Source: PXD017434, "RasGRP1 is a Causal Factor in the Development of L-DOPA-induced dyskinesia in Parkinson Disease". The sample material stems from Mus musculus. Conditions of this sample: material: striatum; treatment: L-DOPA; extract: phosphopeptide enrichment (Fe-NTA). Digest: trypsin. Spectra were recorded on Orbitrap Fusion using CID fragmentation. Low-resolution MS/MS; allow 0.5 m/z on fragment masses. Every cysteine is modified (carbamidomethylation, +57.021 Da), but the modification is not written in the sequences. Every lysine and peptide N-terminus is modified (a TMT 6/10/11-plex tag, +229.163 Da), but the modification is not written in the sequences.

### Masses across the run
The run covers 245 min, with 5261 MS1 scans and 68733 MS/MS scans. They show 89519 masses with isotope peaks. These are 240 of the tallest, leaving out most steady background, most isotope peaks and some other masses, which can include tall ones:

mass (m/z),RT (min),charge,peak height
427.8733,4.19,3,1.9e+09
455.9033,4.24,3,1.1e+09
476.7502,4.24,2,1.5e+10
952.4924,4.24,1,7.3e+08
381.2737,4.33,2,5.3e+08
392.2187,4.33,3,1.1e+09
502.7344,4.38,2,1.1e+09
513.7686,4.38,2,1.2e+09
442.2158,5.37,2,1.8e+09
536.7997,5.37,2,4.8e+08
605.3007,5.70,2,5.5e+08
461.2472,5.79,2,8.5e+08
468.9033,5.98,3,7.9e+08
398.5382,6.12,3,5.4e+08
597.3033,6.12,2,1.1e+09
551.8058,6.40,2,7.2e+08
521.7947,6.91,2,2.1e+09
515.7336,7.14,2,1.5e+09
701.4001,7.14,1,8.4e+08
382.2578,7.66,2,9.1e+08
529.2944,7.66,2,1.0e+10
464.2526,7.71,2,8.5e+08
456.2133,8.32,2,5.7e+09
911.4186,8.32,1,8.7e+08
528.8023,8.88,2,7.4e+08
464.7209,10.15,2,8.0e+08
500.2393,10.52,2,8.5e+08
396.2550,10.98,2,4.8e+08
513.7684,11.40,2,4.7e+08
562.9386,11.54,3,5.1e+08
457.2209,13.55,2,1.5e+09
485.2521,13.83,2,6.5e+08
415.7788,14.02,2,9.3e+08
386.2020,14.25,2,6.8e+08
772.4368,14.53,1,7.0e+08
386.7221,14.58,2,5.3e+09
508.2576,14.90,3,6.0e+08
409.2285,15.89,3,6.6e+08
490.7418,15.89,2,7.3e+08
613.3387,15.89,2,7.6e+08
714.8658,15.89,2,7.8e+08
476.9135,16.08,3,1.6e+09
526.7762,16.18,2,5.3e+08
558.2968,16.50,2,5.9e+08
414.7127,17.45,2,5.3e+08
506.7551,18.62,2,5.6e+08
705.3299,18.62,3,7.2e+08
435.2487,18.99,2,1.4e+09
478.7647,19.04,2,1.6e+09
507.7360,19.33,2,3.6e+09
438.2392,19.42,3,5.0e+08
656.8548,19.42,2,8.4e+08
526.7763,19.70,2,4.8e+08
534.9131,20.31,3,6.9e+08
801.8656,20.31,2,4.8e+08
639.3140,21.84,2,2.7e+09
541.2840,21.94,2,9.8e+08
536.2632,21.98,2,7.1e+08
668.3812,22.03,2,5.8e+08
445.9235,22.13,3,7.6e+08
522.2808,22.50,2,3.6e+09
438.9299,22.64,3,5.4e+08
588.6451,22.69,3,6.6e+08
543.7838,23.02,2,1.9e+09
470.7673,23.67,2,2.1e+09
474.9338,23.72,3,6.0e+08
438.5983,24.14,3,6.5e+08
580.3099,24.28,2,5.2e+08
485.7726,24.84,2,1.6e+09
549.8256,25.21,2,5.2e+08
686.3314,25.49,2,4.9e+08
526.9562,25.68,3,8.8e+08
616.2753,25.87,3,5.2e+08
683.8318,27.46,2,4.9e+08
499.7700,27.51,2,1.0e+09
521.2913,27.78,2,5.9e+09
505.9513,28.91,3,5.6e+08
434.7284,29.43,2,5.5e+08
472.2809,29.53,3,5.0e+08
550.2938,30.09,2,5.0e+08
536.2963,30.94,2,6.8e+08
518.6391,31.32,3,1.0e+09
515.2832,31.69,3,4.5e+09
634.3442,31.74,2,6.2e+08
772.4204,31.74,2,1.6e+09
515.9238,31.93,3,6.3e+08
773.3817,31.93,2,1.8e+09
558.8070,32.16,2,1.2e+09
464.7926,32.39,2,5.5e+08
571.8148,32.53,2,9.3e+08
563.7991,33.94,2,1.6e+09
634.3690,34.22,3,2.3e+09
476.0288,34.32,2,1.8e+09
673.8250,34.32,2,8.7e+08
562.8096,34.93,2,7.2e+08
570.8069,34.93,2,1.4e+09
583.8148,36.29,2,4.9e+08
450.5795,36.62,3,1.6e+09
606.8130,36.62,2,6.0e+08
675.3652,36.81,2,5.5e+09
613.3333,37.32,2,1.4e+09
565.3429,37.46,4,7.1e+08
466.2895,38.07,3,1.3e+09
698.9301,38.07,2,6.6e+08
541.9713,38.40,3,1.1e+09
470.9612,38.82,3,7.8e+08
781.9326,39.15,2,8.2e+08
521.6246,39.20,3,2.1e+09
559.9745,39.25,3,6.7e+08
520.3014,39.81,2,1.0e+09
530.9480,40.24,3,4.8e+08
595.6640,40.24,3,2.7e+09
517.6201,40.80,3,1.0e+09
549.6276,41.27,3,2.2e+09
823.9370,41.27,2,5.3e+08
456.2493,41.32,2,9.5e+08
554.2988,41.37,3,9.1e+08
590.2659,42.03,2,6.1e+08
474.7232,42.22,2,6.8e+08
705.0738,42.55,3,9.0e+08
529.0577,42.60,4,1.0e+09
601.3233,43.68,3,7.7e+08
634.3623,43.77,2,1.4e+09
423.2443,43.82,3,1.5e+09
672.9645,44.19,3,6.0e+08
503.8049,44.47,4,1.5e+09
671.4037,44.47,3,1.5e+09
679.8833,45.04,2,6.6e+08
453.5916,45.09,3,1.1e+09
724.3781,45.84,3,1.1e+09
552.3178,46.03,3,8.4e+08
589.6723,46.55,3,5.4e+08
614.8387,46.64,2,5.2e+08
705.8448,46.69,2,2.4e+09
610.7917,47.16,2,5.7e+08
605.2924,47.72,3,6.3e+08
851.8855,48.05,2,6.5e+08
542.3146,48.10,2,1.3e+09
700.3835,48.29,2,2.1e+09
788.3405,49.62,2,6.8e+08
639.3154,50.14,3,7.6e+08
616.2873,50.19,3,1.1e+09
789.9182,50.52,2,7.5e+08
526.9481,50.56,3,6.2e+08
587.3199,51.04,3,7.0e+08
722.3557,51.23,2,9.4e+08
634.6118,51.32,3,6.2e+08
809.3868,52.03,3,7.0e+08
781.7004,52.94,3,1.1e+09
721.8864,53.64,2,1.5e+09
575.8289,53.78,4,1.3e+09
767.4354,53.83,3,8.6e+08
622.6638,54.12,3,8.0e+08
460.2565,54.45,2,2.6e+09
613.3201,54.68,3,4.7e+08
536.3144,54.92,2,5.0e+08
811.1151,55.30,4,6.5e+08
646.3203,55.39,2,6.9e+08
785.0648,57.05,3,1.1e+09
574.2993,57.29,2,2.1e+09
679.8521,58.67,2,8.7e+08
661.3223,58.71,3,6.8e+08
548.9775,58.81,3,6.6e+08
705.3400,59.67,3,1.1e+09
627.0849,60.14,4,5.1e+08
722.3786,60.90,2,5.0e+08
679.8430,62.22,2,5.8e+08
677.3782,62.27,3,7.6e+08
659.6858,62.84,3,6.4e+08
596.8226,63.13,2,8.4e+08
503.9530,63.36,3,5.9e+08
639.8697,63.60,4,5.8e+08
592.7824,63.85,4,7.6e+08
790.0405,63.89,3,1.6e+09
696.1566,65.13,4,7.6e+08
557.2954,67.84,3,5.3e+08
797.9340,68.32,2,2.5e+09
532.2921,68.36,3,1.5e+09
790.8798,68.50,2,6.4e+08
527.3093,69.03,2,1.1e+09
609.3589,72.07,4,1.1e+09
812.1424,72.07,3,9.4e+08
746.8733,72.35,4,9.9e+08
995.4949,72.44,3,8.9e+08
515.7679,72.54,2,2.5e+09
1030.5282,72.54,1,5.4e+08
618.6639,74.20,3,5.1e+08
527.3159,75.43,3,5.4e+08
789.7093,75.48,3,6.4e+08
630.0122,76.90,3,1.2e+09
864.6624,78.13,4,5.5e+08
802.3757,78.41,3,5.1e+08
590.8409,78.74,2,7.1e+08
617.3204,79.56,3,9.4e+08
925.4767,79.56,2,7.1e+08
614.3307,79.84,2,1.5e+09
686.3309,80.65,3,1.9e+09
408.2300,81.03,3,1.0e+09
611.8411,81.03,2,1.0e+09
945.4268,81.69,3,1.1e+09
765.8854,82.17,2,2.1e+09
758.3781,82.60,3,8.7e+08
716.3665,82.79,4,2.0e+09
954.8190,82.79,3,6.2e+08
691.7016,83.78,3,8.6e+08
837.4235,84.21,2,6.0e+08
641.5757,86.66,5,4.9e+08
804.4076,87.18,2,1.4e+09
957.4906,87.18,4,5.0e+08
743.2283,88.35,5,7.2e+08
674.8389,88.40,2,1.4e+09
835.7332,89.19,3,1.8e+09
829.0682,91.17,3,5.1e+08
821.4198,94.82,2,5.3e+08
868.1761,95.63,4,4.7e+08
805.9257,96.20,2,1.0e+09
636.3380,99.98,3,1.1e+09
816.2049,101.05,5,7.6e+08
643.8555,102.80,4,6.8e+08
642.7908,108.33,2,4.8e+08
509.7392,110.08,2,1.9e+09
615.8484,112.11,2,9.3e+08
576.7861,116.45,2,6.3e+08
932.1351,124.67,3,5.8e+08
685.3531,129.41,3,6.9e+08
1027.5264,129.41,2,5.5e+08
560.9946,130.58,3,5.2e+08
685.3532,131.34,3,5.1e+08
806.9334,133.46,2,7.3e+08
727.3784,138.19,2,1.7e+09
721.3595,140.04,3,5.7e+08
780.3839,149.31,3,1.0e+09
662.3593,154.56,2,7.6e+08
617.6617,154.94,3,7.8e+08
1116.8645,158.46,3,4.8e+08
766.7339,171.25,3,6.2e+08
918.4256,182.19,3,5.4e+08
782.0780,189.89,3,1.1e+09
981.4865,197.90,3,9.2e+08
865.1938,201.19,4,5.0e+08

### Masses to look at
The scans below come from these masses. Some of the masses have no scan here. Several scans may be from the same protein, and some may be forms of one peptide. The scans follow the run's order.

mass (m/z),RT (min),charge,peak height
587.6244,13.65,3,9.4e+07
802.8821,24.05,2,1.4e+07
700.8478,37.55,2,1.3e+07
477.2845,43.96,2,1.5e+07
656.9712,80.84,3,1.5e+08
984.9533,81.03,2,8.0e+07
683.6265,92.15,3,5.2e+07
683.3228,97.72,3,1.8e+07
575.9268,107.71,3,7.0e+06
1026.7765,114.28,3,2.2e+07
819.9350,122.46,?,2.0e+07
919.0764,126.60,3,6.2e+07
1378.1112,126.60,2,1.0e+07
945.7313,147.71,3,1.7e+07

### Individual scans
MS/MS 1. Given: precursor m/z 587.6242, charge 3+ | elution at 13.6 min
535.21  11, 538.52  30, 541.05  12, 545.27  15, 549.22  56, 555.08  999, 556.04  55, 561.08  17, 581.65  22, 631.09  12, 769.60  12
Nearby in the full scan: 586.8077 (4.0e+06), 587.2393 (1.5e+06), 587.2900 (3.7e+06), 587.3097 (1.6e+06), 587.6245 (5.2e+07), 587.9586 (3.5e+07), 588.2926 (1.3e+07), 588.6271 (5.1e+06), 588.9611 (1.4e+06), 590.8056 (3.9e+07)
Peptide candidates:
  RDKSEEES[Phospho]SR [speculative, 30%]
  RDKSEEESS[Phospho]R [speculative, 25%]
  RDKS[Phospho]EEESSR [speculative, 5%]
From: IQ motif and Sec7 domain 1 (Iqsec1, A0A1D5RM83), if the peptide is right
Identified fragments (best match): p-H3PO4+++ at 555.08

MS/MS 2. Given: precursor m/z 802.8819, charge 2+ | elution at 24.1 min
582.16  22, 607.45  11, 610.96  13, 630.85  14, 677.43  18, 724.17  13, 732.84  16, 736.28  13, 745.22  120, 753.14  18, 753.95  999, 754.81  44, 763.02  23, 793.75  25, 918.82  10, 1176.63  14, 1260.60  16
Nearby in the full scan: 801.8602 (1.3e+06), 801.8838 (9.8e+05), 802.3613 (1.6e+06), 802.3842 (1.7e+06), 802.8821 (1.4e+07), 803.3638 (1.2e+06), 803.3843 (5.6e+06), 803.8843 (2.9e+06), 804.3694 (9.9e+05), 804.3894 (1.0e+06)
Peptide candidates:
  DKS[Phospho]EEESSR [tentative, 40%]
  DKSEEES[Phospho]SR [speculative, 25%]
  DKSEEESS[Phospho]R [speculative, 25%]
From: IQ motif and Sec7 domain 1 (Iqsec1, A0A1D5RM83)
Identified fragments (best match): y_8-H3PO4++ at 582.16; p-H3PO4++ at 753.95; p-H2O++ at 793.75

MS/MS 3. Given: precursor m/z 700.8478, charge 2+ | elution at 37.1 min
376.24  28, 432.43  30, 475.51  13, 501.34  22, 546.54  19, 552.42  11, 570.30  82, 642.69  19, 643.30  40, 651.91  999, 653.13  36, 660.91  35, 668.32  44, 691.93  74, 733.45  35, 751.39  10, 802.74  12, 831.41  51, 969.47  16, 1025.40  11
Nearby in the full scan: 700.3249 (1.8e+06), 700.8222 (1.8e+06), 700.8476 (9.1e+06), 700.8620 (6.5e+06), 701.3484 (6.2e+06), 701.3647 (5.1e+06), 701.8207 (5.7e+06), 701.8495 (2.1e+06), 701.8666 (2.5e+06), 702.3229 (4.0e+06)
Peptide candidates:
  YRS[Phospho]DPNLAR [speculative, 30%]
From: Regulating synaptic membrane exocytosis 1 (Rims1, F6VBV0) (or a close relative), if the peptide is right
Identified fragments: y_5+ at 570.30; p-H3PO4++ at 651.91; y_6-NH3+ at 668.32; p-H2O++ at 691.93; b_4-H3PO4+ at 733.45; b_4+ at 831.41

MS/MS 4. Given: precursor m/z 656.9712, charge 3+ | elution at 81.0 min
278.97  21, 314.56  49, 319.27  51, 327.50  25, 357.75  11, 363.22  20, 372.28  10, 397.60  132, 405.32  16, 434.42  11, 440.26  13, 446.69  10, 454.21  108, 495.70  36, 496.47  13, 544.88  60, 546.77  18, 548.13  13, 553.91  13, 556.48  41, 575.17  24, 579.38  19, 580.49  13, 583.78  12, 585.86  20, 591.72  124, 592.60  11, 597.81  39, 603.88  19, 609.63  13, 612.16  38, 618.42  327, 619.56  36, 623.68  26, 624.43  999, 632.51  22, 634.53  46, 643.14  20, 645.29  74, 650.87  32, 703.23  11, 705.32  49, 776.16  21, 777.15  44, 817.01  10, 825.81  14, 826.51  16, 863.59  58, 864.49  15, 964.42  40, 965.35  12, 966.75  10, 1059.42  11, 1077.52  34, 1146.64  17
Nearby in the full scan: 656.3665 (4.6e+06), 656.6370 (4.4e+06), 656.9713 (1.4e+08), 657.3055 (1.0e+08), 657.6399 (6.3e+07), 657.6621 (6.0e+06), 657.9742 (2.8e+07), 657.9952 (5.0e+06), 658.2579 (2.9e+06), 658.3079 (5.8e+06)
Peptide candidates:
  SRT[Phospho]AS[Phospho]LTSAASIDGSR [fair, 75%]
  S[Phospho]RTAS[Phospho]LTSAASIDGSR [speculative, 25%]
From: Protein NDRG2 (Ndrg2, Q9QYG0)
Identified fragments (best match): b_3-H3PO4++ at 278.97; b_4-H3PO4++ at 314.56; y_3+ at 319.27; b_5-H3PO4++ at 397.60; b_6-H3PO4++ at 454.21; b_3-H3PO4+ at 556.48; p-H3PO4+++ at 624.43; y_6+ at 634.53; y_7+ at 705.32; b_13-H3PO4++ at 777.15; y_9+ at 863.59; y_9+ iso1 at 864.49; y_10+ at 964.42; y_10+ iso1 at 965.35; y_11+ at 1077.52; y_12-H3PO4+ at 1146.64

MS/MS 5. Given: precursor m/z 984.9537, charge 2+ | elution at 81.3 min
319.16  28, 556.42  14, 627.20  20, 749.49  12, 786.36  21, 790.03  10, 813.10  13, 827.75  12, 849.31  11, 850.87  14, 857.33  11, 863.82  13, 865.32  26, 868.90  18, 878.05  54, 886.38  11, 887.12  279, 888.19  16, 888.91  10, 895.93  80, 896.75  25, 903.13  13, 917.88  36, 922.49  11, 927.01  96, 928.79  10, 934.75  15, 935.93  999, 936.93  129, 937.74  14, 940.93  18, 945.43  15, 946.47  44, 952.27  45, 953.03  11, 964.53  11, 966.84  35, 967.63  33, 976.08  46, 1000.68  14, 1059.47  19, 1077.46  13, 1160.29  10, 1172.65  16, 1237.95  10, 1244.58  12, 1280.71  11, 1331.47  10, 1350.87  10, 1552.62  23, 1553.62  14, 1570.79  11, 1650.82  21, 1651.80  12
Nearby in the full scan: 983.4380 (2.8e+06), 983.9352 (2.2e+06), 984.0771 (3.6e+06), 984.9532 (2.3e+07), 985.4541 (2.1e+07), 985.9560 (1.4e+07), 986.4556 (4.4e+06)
Peptide candidates:
  S[Phospho]RTAS[Phospho]LTSAASIDGSR [speculative, 25%]
  SRT[Phospho]AS[Phospho]LTSAASIDGSR [speculative, 20%]
  S[Phospho]RTASLTS[Phospho]AASIDGSR [speculative, 10%]
  S[Phospho]RTASLTSAAS[Phospho]IDGSR [speculative, 10%]
From: Protein NDRG2 (Ndrg2, Q9QYG0), if the peptide is right
Identified fragments (best match): y_3+ at 319.16; b_3-H3PO4+ at 556.42; b_4-H3PO4+ at 627.20; p-H3PO4++ at 935.93; y_10-H2O+ at 946.47; p-H2O++ at 976.08; b_13-H3PO4+ at 1552.62; b_13-H3PO4+ iso1 at 1553.62; b_13+ at 1650.82; b_13+ iso1 at 1651.80

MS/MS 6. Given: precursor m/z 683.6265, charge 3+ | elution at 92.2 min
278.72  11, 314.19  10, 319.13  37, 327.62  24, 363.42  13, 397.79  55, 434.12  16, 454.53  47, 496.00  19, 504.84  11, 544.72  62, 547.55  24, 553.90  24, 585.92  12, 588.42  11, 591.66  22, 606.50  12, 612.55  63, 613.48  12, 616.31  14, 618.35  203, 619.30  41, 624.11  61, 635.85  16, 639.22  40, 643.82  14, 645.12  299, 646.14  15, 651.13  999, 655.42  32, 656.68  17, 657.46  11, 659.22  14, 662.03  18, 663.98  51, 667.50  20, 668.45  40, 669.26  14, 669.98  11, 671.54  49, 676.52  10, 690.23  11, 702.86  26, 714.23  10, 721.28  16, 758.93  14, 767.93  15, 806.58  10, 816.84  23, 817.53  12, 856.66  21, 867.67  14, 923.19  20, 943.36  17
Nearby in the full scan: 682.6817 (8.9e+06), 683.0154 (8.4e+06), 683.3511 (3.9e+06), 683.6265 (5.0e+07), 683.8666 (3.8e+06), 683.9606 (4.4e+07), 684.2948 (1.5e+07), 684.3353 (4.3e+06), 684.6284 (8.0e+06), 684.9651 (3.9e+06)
Peptide candidates:
  S[Phospho]RTAS[Phospho]LTSAAS[Phospho]IDGSR [fair, 65%]
  SRT[Phospho]AS[Phospho]LTSAAS[Phospho]IDGSR [speculative, 20%]
  S[Phospho]RTAS[Phospho]LTS[Phospho]AASIDGSR [speculative, 5%]
From: Protein NDRG2 (Ndrg2, Q9QYG0)
Identified fragments (best match): b_5-H3PO4++ at 397.79; b_6-H3PO4++ at 454.53; y_5+ at 547.55; b_7++ at 553.90; b_9-H2O++ at 624.11; p-H3PO4+++ at 651.13; b_10++ at 668.45; b_11-H3PO4++ at 702.86; y_8+ at 856.66

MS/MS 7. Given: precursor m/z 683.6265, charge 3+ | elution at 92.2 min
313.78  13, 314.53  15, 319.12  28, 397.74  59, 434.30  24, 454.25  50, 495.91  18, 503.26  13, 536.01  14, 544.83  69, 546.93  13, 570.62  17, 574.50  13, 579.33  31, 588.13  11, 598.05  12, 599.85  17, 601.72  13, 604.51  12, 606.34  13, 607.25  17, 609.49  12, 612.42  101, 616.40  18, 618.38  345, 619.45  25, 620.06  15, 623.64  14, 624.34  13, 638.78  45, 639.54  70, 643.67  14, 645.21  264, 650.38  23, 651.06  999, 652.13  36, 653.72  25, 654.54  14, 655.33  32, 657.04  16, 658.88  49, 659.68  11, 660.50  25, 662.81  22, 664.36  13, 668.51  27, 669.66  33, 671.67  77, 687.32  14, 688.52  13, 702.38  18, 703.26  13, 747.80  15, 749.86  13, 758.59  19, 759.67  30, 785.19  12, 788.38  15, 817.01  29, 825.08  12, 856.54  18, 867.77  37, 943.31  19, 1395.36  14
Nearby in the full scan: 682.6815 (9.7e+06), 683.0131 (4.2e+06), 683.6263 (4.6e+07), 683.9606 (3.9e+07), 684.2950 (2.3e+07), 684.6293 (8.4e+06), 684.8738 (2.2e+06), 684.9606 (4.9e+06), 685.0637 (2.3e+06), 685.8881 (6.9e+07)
Peptide candidates:
  S[Phospho]RTAS[Phospho]LTSAAS[Phospho]IDGSR [tentative, 50%]
  SRT[Phospho]AS[Phospho]LTSAAS[Phospho]IDGSR [speculative, 15%]
  S[Phospho]RT[Phospho]ASLTSAAS[Phospho]IDGSR [speculative, 5%]
  S[Phospho]RTAS[Phospho]LT[Phospho]SAASIDGSR [speculative, 5%]
From: Protein NDRG2 (Ndrg2, Q9QYG0)
Identified fragments (best match): y_3+ at 319.12; b_5-H3PO4++ at 397.74; y_4+ at 434.30; b_6-H3PO4++ at 454.25; y_11++ at 579.33; p-H3PO4+++ at 651.06; y_12-H2O++ at 653.72; y_12++ at 662.81; b_10++ at 668.51; b_12-H3PO4++ at 759.67; b_13-H3PO4++ at 817.01

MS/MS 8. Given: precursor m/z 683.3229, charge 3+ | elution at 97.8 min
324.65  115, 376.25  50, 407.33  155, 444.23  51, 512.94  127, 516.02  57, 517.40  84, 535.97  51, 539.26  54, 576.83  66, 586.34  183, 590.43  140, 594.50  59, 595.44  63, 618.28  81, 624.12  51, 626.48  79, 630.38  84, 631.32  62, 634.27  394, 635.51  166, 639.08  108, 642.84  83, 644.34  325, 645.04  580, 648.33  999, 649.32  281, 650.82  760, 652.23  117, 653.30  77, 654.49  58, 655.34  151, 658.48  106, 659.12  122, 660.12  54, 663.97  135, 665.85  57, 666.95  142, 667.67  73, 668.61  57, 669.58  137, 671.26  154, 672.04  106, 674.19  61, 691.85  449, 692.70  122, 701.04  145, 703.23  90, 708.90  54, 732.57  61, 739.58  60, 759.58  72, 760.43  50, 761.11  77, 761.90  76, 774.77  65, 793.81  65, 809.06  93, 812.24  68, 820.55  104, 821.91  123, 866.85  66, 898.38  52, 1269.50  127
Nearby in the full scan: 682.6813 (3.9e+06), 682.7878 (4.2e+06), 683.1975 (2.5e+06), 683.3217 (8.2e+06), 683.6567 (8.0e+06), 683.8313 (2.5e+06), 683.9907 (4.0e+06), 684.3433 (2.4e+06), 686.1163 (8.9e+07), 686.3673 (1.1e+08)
Peptide candidates:
  TLS[Phospho]QSSESGTLPSGPPGH [speculative, 35%]
  TLSQS[Phospho]SESGTLPSGPPGH [speculative, 20%]
  TLSQSS[Phospho]ESGTLPSGPPGH [speculative, 15%]
  TLSQSSES[Phospho]GTLPSGPPGH [speculative, 10%]
From: Protein NDRG2 (Ndrg2, Q9QYG0), if the peptide is right
Identified fragments (best match): y_7++ at 324.65; y_4+ at 407.33; b_2+ at 444.23; b_10-H3PO4++ at 595.44; y_7-H2O+ at 630.38; b_10++ at 644.34; y_7+ at 648.33; y_7+ iso1 at 649.32; p-H3PO4+++ at 650.82; b_11-H3PO4++ at 652.23; y_14++ at 655.34; b_11-H2O++ at 691.85; b_11++ at 701.04; b_10-H2O+ at 1269.50

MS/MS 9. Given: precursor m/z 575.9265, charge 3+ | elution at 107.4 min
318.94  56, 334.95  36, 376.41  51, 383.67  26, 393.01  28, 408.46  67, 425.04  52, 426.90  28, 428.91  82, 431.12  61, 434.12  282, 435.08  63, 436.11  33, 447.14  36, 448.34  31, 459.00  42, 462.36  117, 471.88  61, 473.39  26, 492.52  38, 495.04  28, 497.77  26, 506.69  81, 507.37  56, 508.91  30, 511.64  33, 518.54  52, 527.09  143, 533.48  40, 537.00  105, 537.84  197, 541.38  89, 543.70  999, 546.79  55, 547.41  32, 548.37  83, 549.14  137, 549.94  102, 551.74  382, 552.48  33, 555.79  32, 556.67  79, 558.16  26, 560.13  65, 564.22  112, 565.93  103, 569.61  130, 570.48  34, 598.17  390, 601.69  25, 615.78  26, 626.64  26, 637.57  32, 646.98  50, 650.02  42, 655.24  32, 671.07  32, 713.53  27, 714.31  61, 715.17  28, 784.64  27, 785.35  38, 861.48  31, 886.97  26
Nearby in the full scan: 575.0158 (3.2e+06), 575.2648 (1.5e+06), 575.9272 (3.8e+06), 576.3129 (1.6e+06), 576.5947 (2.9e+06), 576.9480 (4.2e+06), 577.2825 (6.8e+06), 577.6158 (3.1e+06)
Peptide candidates:
  TAS[Phospho]LTSAAS[Phospho]IDGSR [speculative, 15%]
  TASLT[Phospho]SAAS[Phospho]IDGSR [speculative, 15%]
  TASLTS[Phospho]AAS[Phospho]IDGSR [speculative, 15%]
  TAS[Phospho]LTS[Phospho]AASIDGSR [speculative, 15%]
From: Protein NDRG2 (Ndrg2, Q9QYG0), if the peptide is right
Identified fragments (best match): y_8++ at 428.91; y_4+ at 434.12; y_4+ iso1 at 435.08; b_7-H2O++ at 462.36; b_8++ at 506.69; b_9-H3PO4++ or a_3+ at 541.38; p-H3PO4+++ at 543.70; y_5+ at 547.41; b_10-H3PO4++ at 598.17; y_6+ at 714.31; y_6+ iso1 at 715.17; y_7+ at 785.35

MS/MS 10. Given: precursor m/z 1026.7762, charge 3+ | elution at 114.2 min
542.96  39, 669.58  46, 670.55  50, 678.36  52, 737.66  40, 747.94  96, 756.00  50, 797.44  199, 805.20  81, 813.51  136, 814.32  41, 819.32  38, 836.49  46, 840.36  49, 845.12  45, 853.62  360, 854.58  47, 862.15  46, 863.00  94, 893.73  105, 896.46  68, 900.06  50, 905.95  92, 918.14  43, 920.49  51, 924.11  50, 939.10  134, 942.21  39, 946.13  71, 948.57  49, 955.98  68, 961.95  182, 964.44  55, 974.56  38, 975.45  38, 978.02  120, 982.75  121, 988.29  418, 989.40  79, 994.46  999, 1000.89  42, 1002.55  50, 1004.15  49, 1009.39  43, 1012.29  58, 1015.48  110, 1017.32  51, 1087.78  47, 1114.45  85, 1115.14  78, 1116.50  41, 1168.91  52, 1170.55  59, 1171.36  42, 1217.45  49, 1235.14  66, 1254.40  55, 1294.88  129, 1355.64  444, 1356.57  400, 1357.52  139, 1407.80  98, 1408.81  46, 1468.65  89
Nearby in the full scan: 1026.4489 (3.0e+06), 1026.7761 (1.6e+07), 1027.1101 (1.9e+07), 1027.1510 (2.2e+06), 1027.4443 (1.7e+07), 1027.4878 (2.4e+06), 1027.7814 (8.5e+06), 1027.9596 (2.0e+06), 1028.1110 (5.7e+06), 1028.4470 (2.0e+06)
Peptide candidates:
  SRTLSQSS[Phospho]ESGT[Phospho]LPSGPPGHTMEVSC [speculative, 20%]
  SRTLSQSSES[Phospho]GT[Phospho]LPSGPPGHTMEVSC [speculative, 15%]
  S[Phospho]RTLSQSSESGT[Phospho]LPSGPPGHTMEVSC [speculative, 10%]
  SRT[Phospho]LSQSSESGT[Phospho]LPSGPPGHTMEVSC [speculative, 10%]
From: Protein NDRG2 (Ndrg2, Q9QYG0), if the peptide is right
Identified fragments (best match): y_13++ at 678.36; y_16-H3PO4++ at 805.20; b_13-H3PO4++ at 813.51; y_16++ or b_13-H2O++ at 853.62; b_14-H3PO4++ at 862.15; y_8+ at 920.49; y_18++ at 961.95; b_17-H3PO4++ or b_16++ at 982.75; p-H3PO4+++ at 994.46; y_9+ at 1017.32; y_10+ at 1114.45; y_24-H2O++ or y_24-NH3++ at 1294.88; y_13+ at 1355.64; y_13+ iso1 at 1356.57; y_14+ at 1468.65

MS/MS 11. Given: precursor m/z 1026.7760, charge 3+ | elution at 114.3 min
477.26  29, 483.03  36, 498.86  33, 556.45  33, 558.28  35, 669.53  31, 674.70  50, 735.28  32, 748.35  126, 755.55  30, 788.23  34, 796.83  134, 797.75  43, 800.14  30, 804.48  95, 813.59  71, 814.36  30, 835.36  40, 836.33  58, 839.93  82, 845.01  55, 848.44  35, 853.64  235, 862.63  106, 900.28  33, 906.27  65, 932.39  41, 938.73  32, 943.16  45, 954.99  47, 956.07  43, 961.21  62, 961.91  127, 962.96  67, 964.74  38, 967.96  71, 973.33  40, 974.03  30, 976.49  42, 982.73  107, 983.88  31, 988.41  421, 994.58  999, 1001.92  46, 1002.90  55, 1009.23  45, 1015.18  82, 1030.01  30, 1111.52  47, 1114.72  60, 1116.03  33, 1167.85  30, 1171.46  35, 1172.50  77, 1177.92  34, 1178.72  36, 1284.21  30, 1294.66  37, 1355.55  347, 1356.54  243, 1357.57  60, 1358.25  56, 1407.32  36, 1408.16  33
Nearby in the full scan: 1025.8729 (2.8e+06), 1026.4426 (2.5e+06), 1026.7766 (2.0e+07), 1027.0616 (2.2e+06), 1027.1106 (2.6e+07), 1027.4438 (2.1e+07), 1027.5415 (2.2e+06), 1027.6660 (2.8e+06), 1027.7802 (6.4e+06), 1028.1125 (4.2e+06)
Peptide candidates:
  SRT[Phospho]LSQSSESGT[Phospho]LPSGPPGHTMEVSC [speculative, 10%]
  S[Phospho]RTLSQSSESGT[Phospho]LPSGPPGHTMEVSC [speculative, 10%]
  SRTLSQS[Phospho]SESGT[Phospho]LPSGPPGHTMEVSC [speculative, 10%]
  SRTLSQSS[Phospho]ESGT[Phospho]LPSGPPGHTMEVSC [speculative, 10%]
From: Protein NDRG2 (Ndrg2, Q9QYG0), if the peptide is right
Identified fragments (best match): b_3-H3PO4+ at 556.45; b_13-H3PO4++ at 813.59; b_13-H2O++ at 853.64; y_18++ or b_25-H2O+++ at 961.91; b_6-H2O+ at 964.74; b_6+ or b_17-H3PO4++ at 982.73; p-H3PO4+++ at 994.58; y_10+ at 1114.72; b_21-H3PO4++ at 1178.72; y_13+ at 1355.55; y_13+ iso1 at 1356.54; b_24++ at 1407.32

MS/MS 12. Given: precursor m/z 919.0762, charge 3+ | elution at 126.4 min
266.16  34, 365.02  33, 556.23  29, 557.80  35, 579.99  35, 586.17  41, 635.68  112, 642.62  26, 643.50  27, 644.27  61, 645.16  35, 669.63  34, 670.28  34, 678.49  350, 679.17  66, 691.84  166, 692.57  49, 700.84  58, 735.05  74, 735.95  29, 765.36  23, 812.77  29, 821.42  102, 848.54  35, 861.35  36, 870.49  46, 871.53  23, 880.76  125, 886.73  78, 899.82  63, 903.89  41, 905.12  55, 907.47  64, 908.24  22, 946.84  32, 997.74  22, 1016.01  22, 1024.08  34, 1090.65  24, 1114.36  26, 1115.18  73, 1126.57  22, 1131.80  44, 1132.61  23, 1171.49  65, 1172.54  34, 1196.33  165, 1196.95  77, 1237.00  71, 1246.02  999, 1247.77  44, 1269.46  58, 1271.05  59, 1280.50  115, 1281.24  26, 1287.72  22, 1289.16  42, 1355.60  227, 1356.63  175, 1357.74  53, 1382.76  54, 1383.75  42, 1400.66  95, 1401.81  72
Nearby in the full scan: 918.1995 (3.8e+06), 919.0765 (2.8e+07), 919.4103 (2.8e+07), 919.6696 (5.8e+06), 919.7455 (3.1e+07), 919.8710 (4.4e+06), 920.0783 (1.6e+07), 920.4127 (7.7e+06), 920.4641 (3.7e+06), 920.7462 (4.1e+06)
Peptide candidates:
  TLSQSSES[Phospho]GTLPSGPPGHTMEVSC [tentative, 40%]
  TLSQS[Phospho]SESGTLPSGPPGHTMEVSC [speculative, 20%]
  TLSQSS[Phospho]ESGTLPSGPPGHTMEVSC [speculative, 15%]
  TLS[Phospho]QSSESGTLPSGPPGHTMEVSC [speculative, 10%]
From: Protein NDRG2 (Ndrg2, Q9QYG0)
Identified fragments (best match): y_2+ at 266.16; y_3+ at 365.02; y_13++ at 678.49; y_14++ at 735.05; b_14++ or b_15-H3PO4++ at 821.42; y_17-H3PO4++ at 848.54; y_10+ at 1114.36; y_11+ at 1171.49; y_11+ iso1 at 1172.54; b_21++ at 1196.33; b_22++ at 1246.02; b_23-H2O++ or b_23-NH3++ at 1280.50; b_10+ at 1287.72; b_23++ at 1289.16; y_13+ at 1355.60; y_13+ iso1 at 1356.63; b_11+ at 1400.66; b_11+ iso1 at 1401.81

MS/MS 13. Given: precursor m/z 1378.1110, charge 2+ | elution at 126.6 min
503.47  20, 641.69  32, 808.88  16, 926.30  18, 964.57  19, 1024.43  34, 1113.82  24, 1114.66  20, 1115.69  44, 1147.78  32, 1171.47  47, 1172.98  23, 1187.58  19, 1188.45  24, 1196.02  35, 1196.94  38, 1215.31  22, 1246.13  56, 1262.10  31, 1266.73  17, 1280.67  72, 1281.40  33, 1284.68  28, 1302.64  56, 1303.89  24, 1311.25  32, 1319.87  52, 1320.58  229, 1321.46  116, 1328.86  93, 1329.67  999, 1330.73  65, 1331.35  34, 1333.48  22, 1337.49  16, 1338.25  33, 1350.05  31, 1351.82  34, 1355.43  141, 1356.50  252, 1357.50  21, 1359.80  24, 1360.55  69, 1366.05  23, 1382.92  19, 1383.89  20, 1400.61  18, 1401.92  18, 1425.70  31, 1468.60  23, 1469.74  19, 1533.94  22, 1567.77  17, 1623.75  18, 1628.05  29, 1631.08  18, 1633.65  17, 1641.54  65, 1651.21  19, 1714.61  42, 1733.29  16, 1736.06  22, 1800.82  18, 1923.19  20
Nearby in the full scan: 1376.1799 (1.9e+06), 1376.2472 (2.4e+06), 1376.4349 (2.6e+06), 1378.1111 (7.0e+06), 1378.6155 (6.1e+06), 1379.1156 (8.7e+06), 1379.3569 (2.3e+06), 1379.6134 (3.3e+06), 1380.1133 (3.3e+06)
Peptide candidates:
  TLS[Phospho]QSSESGTLPSGPPGHTMEVSC [speculative, 25%]
  TLSQS[Phospho]SESGTLPSGPPGHTMEVSC [speculative, 25%]
  TLSQSS[Phospho]ESGTLPSGPPGHTMEVSC [speculative, 15%]
  T[Phospho]LSQSSESGTLPSGPPGHTMEVSC [speculative, 15%]
From: Protein NDRG2 (Ndrg2, Q9QYG0), if the peptide is right
Identified fragments (best match): b_7-H2O+ at 1024.43; y_11+ at 1171.47; b_11-H3PO4+ at 1302.64; p-H3PO4++ at 1328.86; y_13-H2O+ at 1337.49; y_13+ at 1355.43; y_14+ at 1468.60; y_14+ iso1 at 1469.74; b_14+ at 1641.54

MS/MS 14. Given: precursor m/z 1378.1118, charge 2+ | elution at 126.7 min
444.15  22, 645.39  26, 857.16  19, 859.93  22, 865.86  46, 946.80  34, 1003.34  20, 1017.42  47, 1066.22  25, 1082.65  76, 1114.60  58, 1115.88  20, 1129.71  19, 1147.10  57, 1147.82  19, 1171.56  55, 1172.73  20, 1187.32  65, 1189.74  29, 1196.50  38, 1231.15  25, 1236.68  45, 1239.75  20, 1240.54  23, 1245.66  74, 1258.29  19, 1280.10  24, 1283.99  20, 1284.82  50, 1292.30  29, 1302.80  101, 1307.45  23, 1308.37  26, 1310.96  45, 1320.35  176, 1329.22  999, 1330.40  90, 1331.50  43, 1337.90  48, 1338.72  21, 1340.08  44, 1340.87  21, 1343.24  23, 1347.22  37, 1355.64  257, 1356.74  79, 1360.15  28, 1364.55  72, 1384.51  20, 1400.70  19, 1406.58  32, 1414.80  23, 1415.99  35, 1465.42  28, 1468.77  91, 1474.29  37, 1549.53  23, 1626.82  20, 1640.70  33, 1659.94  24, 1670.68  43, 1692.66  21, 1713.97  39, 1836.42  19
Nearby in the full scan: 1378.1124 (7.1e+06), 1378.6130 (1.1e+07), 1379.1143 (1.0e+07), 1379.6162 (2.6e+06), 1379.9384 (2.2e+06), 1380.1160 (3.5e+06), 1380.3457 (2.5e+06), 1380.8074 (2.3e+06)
Peptide candidates:
  TLSQS[Phospho]SESGTLPSGPPGHTMEVSC [speculative, 30%]
  TLSQSS[Phospho]ESGTLPSGPPGHTMEVSC [speculative, 30%]
  TLS[Phospho]QSSESGTLPSGPPGHTMEVSC [speculative, 25%]
  TLSQSSES[Phospho]GTLPSGPPGHTMEVSC [speculative, 5%]
From: Protein NDRG2 (Ndrg2, Q9QYG0)
Identified fragments (best match): y_9+ at 1017.42; b_20-H3PO4++ at 1082.65; y_10+ at 1114.60; b_21-H3PO4++ at 1147.10; y_11+ at 1171.56; y_11+ iso1 at 1172.73; b_10-H3PO4+ at 1189.74; y_12-H2O+ at 1240.54; b_11-H3PO4+ at 1302.80; p-H3PO4++ at 1329.22; y_13+ at 1355.64; y_13+ iso1 at 1356.74; b_11+ at 1400.70; y_14+ at 1468.77; y_16+ at 1626.82; y_17+ at 1713.97

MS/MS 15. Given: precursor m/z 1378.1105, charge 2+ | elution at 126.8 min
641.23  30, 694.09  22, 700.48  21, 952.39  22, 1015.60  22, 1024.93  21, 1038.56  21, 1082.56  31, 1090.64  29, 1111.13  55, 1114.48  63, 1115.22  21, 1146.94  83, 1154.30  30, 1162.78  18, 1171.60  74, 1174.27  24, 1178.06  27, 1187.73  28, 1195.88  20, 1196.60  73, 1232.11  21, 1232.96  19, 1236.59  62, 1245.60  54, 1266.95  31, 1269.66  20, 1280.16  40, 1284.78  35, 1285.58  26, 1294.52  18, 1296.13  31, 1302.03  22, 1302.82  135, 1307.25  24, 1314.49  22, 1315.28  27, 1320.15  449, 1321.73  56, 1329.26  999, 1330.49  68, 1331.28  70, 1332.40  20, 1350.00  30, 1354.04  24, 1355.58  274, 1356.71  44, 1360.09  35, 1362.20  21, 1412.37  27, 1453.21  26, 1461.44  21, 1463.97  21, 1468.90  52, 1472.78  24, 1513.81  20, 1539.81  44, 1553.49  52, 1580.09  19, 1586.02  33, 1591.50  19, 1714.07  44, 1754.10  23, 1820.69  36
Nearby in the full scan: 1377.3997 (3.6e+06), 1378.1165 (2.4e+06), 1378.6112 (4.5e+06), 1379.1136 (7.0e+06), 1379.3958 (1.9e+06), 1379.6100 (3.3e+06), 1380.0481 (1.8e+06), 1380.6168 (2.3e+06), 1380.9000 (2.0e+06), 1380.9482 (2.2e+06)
Peptide candidates:
  TLS[Phospho]QSSESGTLPSGPPGHTMEVSC [speculative, 25%]
  TLSQS[Phospho]SESGTLPSGPPGHTMEVSC [speculative, 25%]
  TLSQSS[Phospho]ESGTLPSGPPGHTMEVSC [speculative, 20%]
  T[Phospho]LSQSSESGTLPSGPPGHTMEVSC [speculative, 10%]
From: Protein NDRG2 (Ndrg2, Q9QYG0), if the peptide is right
Identified fragments (best match): y_10+ at 1114.48; b_21-H3PO4++ at 1146.94; y_11+ at 1171.60; b_10-H2O+ at 1269.66; b_11-H3PO4+ at 1302.82; p-H3PO4++ at 1329.26; y_13+ at 1355.58; y_13+ iso1 at 1356.71; y_14+ at 1468.90

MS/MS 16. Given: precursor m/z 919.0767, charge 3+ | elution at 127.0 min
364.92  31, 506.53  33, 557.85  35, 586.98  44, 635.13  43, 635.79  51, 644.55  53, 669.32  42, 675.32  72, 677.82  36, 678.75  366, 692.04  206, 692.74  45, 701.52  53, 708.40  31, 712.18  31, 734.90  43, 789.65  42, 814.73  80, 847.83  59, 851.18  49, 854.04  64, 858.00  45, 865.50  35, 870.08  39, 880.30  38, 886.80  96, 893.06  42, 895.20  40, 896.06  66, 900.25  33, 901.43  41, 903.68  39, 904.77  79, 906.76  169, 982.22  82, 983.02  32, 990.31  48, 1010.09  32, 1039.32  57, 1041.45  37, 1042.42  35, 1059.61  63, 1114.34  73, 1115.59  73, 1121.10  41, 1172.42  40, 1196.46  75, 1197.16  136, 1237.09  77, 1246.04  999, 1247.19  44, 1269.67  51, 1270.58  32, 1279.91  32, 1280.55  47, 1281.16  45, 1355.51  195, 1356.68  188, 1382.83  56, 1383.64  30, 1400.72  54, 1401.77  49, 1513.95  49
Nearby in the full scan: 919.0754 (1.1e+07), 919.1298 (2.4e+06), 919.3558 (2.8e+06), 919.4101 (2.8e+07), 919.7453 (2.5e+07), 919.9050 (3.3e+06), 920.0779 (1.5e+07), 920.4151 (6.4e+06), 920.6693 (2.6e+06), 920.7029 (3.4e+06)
Peptide candidates:
  TLSQS[Phospho]SESGTLPSGPPGHTMEVSC [speculative, 30%]
  TLSQSS[Phospho]ESGTLPSGPPGHTMEVSC [speculative, 25%]
  TLS[Phospho]QSSESGTLPSGPPGHTMEVSC [speculative, 20%]
  TLSQSSES[Phospho]GTLPSGPPGHTMEVSC [speculative, 5%]
From: Protein NDRG2 (Ndrg2, Q9QYG0), if the peptide is right
Identified fragments (best match): y_13++ at 678.75; b_11-H2O++ at 692.04; y_14++ at 734.90; p-H3PO4+++ at 886.80; y_10+ at 1114.34; b_22++ at 1246.04; y_13+ at 1355.51; y_13+ iso1 at 1356.68; b_11+ at 1400.72; b_11+ iso1 at 1401.77

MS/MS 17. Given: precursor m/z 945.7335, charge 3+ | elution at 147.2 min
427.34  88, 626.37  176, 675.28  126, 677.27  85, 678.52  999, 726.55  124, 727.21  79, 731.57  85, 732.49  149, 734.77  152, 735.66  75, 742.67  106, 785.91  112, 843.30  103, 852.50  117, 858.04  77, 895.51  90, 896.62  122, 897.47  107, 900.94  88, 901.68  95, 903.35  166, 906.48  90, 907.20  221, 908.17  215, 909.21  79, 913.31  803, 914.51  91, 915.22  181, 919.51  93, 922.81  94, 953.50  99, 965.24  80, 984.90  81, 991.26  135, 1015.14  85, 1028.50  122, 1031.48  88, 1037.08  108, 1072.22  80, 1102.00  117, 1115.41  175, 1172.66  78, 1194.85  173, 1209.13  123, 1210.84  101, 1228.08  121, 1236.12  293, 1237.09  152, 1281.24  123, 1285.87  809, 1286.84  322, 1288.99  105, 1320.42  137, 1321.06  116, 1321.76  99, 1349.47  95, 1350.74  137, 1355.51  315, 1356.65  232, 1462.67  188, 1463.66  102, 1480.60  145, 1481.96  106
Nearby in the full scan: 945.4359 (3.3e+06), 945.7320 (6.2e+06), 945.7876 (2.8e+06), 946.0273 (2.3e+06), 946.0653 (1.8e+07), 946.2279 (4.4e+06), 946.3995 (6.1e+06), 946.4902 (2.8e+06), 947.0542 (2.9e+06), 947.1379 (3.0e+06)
Peptide candidates:
  TLS[Phospho]QSSES[Phospho]GTLPSGPPGHTMEVSC [speculative, 15%]
  TLS[Phospho]QS[Phospho]SESGTLPSGPPGHTMEVSC [speculative, 10%]
  TLSQS[Phospho]SES[Phospho]GTLPSGPPGHTMEVSC [speculative, 10%]
  T[Phospho]LS[Phospho]QSSESGTLPSGPPGHTMEVSC [speculative, 5%]
From: Protein NDRG2 (Ndrg2, Q9QYG0), if the peptide is right
Identified fragments (best match): y_13++ at 678.52; y_14++ at 734.77; b_14-H2O++ at 852.50; b_15-H2O++ at 900.94; b_21++ at 1236.12; b_22++ at 1285.87; b_10-H2O+ at 1349.47; y_13+ at 1355.51; y_13+ iso1 at 1356.65; b_11+ at 1480.60

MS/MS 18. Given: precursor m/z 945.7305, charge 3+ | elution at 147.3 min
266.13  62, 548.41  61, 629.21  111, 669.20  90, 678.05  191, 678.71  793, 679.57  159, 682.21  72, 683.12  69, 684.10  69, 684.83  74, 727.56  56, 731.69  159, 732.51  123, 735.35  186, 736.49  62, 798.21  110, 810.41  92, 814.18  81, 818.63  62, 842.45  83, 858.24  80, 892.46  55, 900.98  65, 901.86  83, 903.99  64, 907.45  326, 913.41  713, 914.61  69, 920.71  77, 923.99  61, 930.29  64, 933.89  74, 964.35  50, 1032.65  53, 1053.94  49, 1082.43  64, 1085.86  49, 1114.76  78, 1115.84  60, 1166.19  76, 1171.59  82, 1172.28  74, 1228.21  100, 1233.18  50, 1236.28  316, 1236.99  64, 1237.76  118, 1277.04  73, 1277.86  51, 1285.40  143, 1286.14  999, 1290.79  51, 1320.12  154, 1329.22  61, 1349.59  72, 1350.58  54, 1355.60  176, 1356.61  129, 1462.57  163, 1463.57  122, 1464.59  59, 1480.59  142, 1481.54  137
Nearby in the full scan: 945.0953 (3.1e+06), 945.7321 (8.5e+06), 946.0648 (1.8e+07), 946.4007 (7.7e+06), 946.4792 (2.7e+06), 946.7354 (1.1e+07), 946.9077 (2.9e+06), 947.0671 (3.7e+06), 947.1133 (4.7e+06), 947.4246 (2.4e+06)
Peptide candidates:
  TLS[Phospho]QSSES[Phospho]GTLPSGPPGHTMEVSC [speculative, 20%]
  TLSQS[Phospho]SES[Phospho]GTLPSGPPGHTMEVSC [speculative, 20%]
  TLSQSS[Phospho]ES[Phospho]GTLPSGPPGHTMEVSC [speculative, 10%]
  T[Phospho]LSQSSES[Phospho]GTLPSGPPGHTMEVSC [speculative, 10%]
From: Protein NDRG2 (Ndrg2, Q9QYG0), if the peptide is right
Identified fragments (best match): y_2+ at 266.13; y_13-H2O++ at 669.20; y_13++ at 678.71; y_16++ at 814.18; b_15-H2O++ at 900.98; y_11+ or b_20++ at 1171.59; b_21++ at 1236.28; b_22-H3PO4++ at 1236.99; b_22++ at 1285.40; b_23-H2O++ at 1320.12; b_23++ at 1329.22; b_10-H2O+ at 1349.59; y_13+ at 1355.60; y_13+ iso1 at 1356.61; b_11-H2O+ at 1462.57; b_11-H2O+ iso1 at 1463.57; b_11+ at 1480.59; b_11+ iso1 at 1481.54

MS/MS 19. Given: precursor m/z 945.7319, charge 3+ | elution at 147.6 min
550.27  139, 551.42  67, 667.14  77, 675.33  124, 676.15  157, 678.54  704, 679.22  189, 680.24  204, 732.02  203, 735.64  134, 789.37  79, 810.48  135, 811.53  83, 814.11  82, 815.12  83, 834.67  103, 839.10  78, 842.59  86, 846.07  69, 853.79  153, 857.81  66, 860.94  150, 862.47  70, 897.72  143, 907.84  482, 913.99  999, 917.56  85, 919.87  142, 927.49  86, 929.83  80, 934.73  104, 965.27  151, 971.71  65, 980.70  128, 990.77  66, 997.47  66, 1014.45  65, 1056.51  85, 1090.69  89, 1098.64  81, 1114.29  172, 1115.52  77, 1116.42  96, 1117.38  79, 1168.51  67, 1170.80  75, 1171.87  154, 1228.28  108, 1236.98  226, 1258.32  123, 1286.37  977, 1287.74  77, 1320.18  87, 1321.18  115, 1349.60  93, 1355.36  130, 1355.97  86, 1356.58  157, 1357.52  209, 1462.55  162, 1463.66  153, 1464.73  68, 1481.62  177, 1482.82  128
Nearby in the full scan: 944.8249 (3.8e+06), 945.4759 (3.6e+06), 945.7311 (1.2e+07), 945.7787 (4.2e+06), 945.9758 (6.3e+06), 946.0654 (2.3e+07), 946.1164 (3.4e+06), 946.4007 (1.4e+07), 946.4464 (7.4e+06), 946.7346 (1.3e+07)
Peptide candidates:
  TLSQS[Phospho]SES[Phospho]GTLPSGPPGHTMEVSC [speculative, 10%]
  TLS[Phospho]QSSES[Phospho]GTLPSGPPGHTMEVSC [speculative, 10%]
  TLSQSS[Phospho]ES[Phospho]GTLPSGPPGHTMEVSC [speculative, 10%]
  TLSQS[Phospho]S[Phospho]ESGTLPSGPPGHTMEVSC [speculative, 10%]
From: Protein NDRG2 (Ndrg2, Q9QYG0), if the peptide is right
Identified fragments (best match): y_13++ at 678.54; b_12++ at 789.37; y_16++ at 814.11; b_15-H3PO4++ at 860.94; y_17++ at 897.72; y_10+ at 1114.29; b_9-H3PO4+ at 1168.51; b_20++ at 1171.87; y_12+ at 1258.32; y_13+ at 1355.36; b_11-H2O+ at 1462.55; b_11-H2O+ iso1 at 1463.66

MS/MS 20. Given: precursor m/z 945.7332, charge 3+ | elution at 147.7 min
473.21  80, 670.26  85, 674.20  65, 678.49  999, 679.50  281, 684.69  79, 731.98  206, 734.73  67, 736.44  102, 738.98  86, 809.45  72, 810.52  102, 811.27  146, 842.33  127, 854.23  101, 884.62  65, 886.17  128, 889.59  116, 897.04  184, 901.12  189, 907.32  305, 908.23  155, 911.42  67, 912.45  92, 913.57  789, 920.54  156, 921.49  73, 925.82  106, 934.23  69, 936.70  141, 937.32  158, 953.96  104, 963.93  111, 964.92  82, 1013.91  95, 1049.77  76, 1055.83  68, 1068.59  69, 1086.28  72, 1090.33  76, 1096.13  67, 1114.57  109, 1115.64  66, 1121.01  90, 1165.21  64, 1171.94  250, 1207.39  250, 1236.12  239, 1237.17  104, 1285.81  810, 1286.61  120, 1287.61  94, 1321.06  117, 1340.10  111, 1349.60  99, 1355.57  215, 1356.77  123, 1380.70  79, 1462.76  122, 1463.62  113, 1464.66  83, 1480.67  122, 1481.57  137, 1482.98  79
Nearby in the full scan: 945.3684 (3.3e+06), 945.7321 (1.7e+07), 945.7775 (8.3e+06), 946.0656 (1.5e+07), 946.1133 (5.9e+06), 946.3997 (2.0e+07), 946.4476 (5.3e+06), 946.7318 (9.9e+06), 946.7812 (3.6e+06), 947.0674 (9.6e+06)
Peptide candidates:
  TLS[Phospho]QSSES[Phospho]GTLPSGPPGHTMEVSC [speculative, 20%]
  T[Phospho]LSQSSES[Phospho]GTLPSGPPGHTMEVSC [speculative, 15%]
  TLSQS[Phospho]SES[Phospho]GTLPSGPPGHTMEVSC [speculative, 10%]
  TLS[Phospho]QSS[Phospho]ESGTLPSGPPGHTMEVSC [speculative, 5%]
From: Protein NDRG2 (Ndrg2, Q9QYG0), if the peptide is right
Identified fragments (best match): y_13++ at 678.49; b_5-NH3+ at 809.45; b_15-H2O++ at 901.12; y_8+ at 920.54; y_8+ iso1 at 921.49; b_18++ at 1055.83; y_10+ at 1114.57; y_10+ iso1 at 1115.64; b_20++ at 1171.94; b_21++ at 1236.12; b_22++ at 1285.81; b_10-H2O+ at 1349.60; y_13+ at 1355.57; y_13+ iso1 at 1356.77; b_11-H2O+ at 1462.76; b_11-H2O+ iso1 at 1463.62; b_11+ at 1480.67; b_11+ iso1 at 1481.57

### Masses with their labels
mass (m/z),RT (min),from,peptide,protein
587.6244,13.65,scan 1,RDKSEEES[Phospho]SR (only a guess),"Iqsec1, if the peptide is right"
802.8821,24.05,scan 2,DKS[Phospho]EEESSR (site uncertain),Iqsec1
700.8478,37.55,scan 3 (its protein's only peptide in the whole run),YRS[Phospho]DPNLAR (only a guess),"Rims1 (or a close relative), if the peptide is right (rests on one peptide)"
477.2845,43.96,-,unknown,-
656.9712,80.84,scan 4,SRT[Phospho]AS[Phospho]LTSAASIDGSR (site uncertain),Ndrg2
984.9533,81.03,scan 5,S[Phospho]RTAS[Phospho]LTSAASIDGSR (only a guess),"Ndrg2, if the peptide is right"
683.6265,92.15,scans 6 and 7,S[Phospho]RTAS[Phospho]LTSAAS[Phospho]IDGSR (site uncertain),Ndrg2
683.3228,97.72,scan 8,TLS[Phospho]QSSESGTLPSGPPGH (only a guess),"Ndrg2, if the peptide is right"
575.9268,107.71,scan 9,TAS[Phospho]LTSAAS[Phospho]IDGSR (only a guess),"Ndrg2, if the peptide is right"
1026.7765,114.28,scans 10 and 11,SRTLSQSS[Phospho]ESGT[Phospho]LPSGPPGHTMEVSC (only a guess),"Ndrg2, if the peptide is right"
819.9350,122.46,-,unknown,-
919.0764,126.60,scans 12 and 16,TLSQSSES[Phospho]GTLPSGPPGHTMEVSC (site uncertain),Ndrg2
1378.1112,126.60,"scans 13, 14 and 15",TLSQS[Phospho]SESGTLPSGPPGHTMEVSC (site uncertain),Ndrg2
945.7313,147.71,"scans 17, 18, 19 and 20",TLS[Phospho]QSSES[Phospho]GTLPSGPPGHTMEVSC (only a guess),"Ndrg2, if the peptide is right"

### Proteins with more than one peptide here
- Scans 4, 6, 7, 12 and 14: 2 peptides of Protein NDRG2 (Ndrg2, Q9QYG0). These scans cover residues 328-343 and 348-371 of its 371 residues. Scans 5, 8, 9, 10, 11, 13, 15, 16, 17, 18, 19 and 20 may belong here too.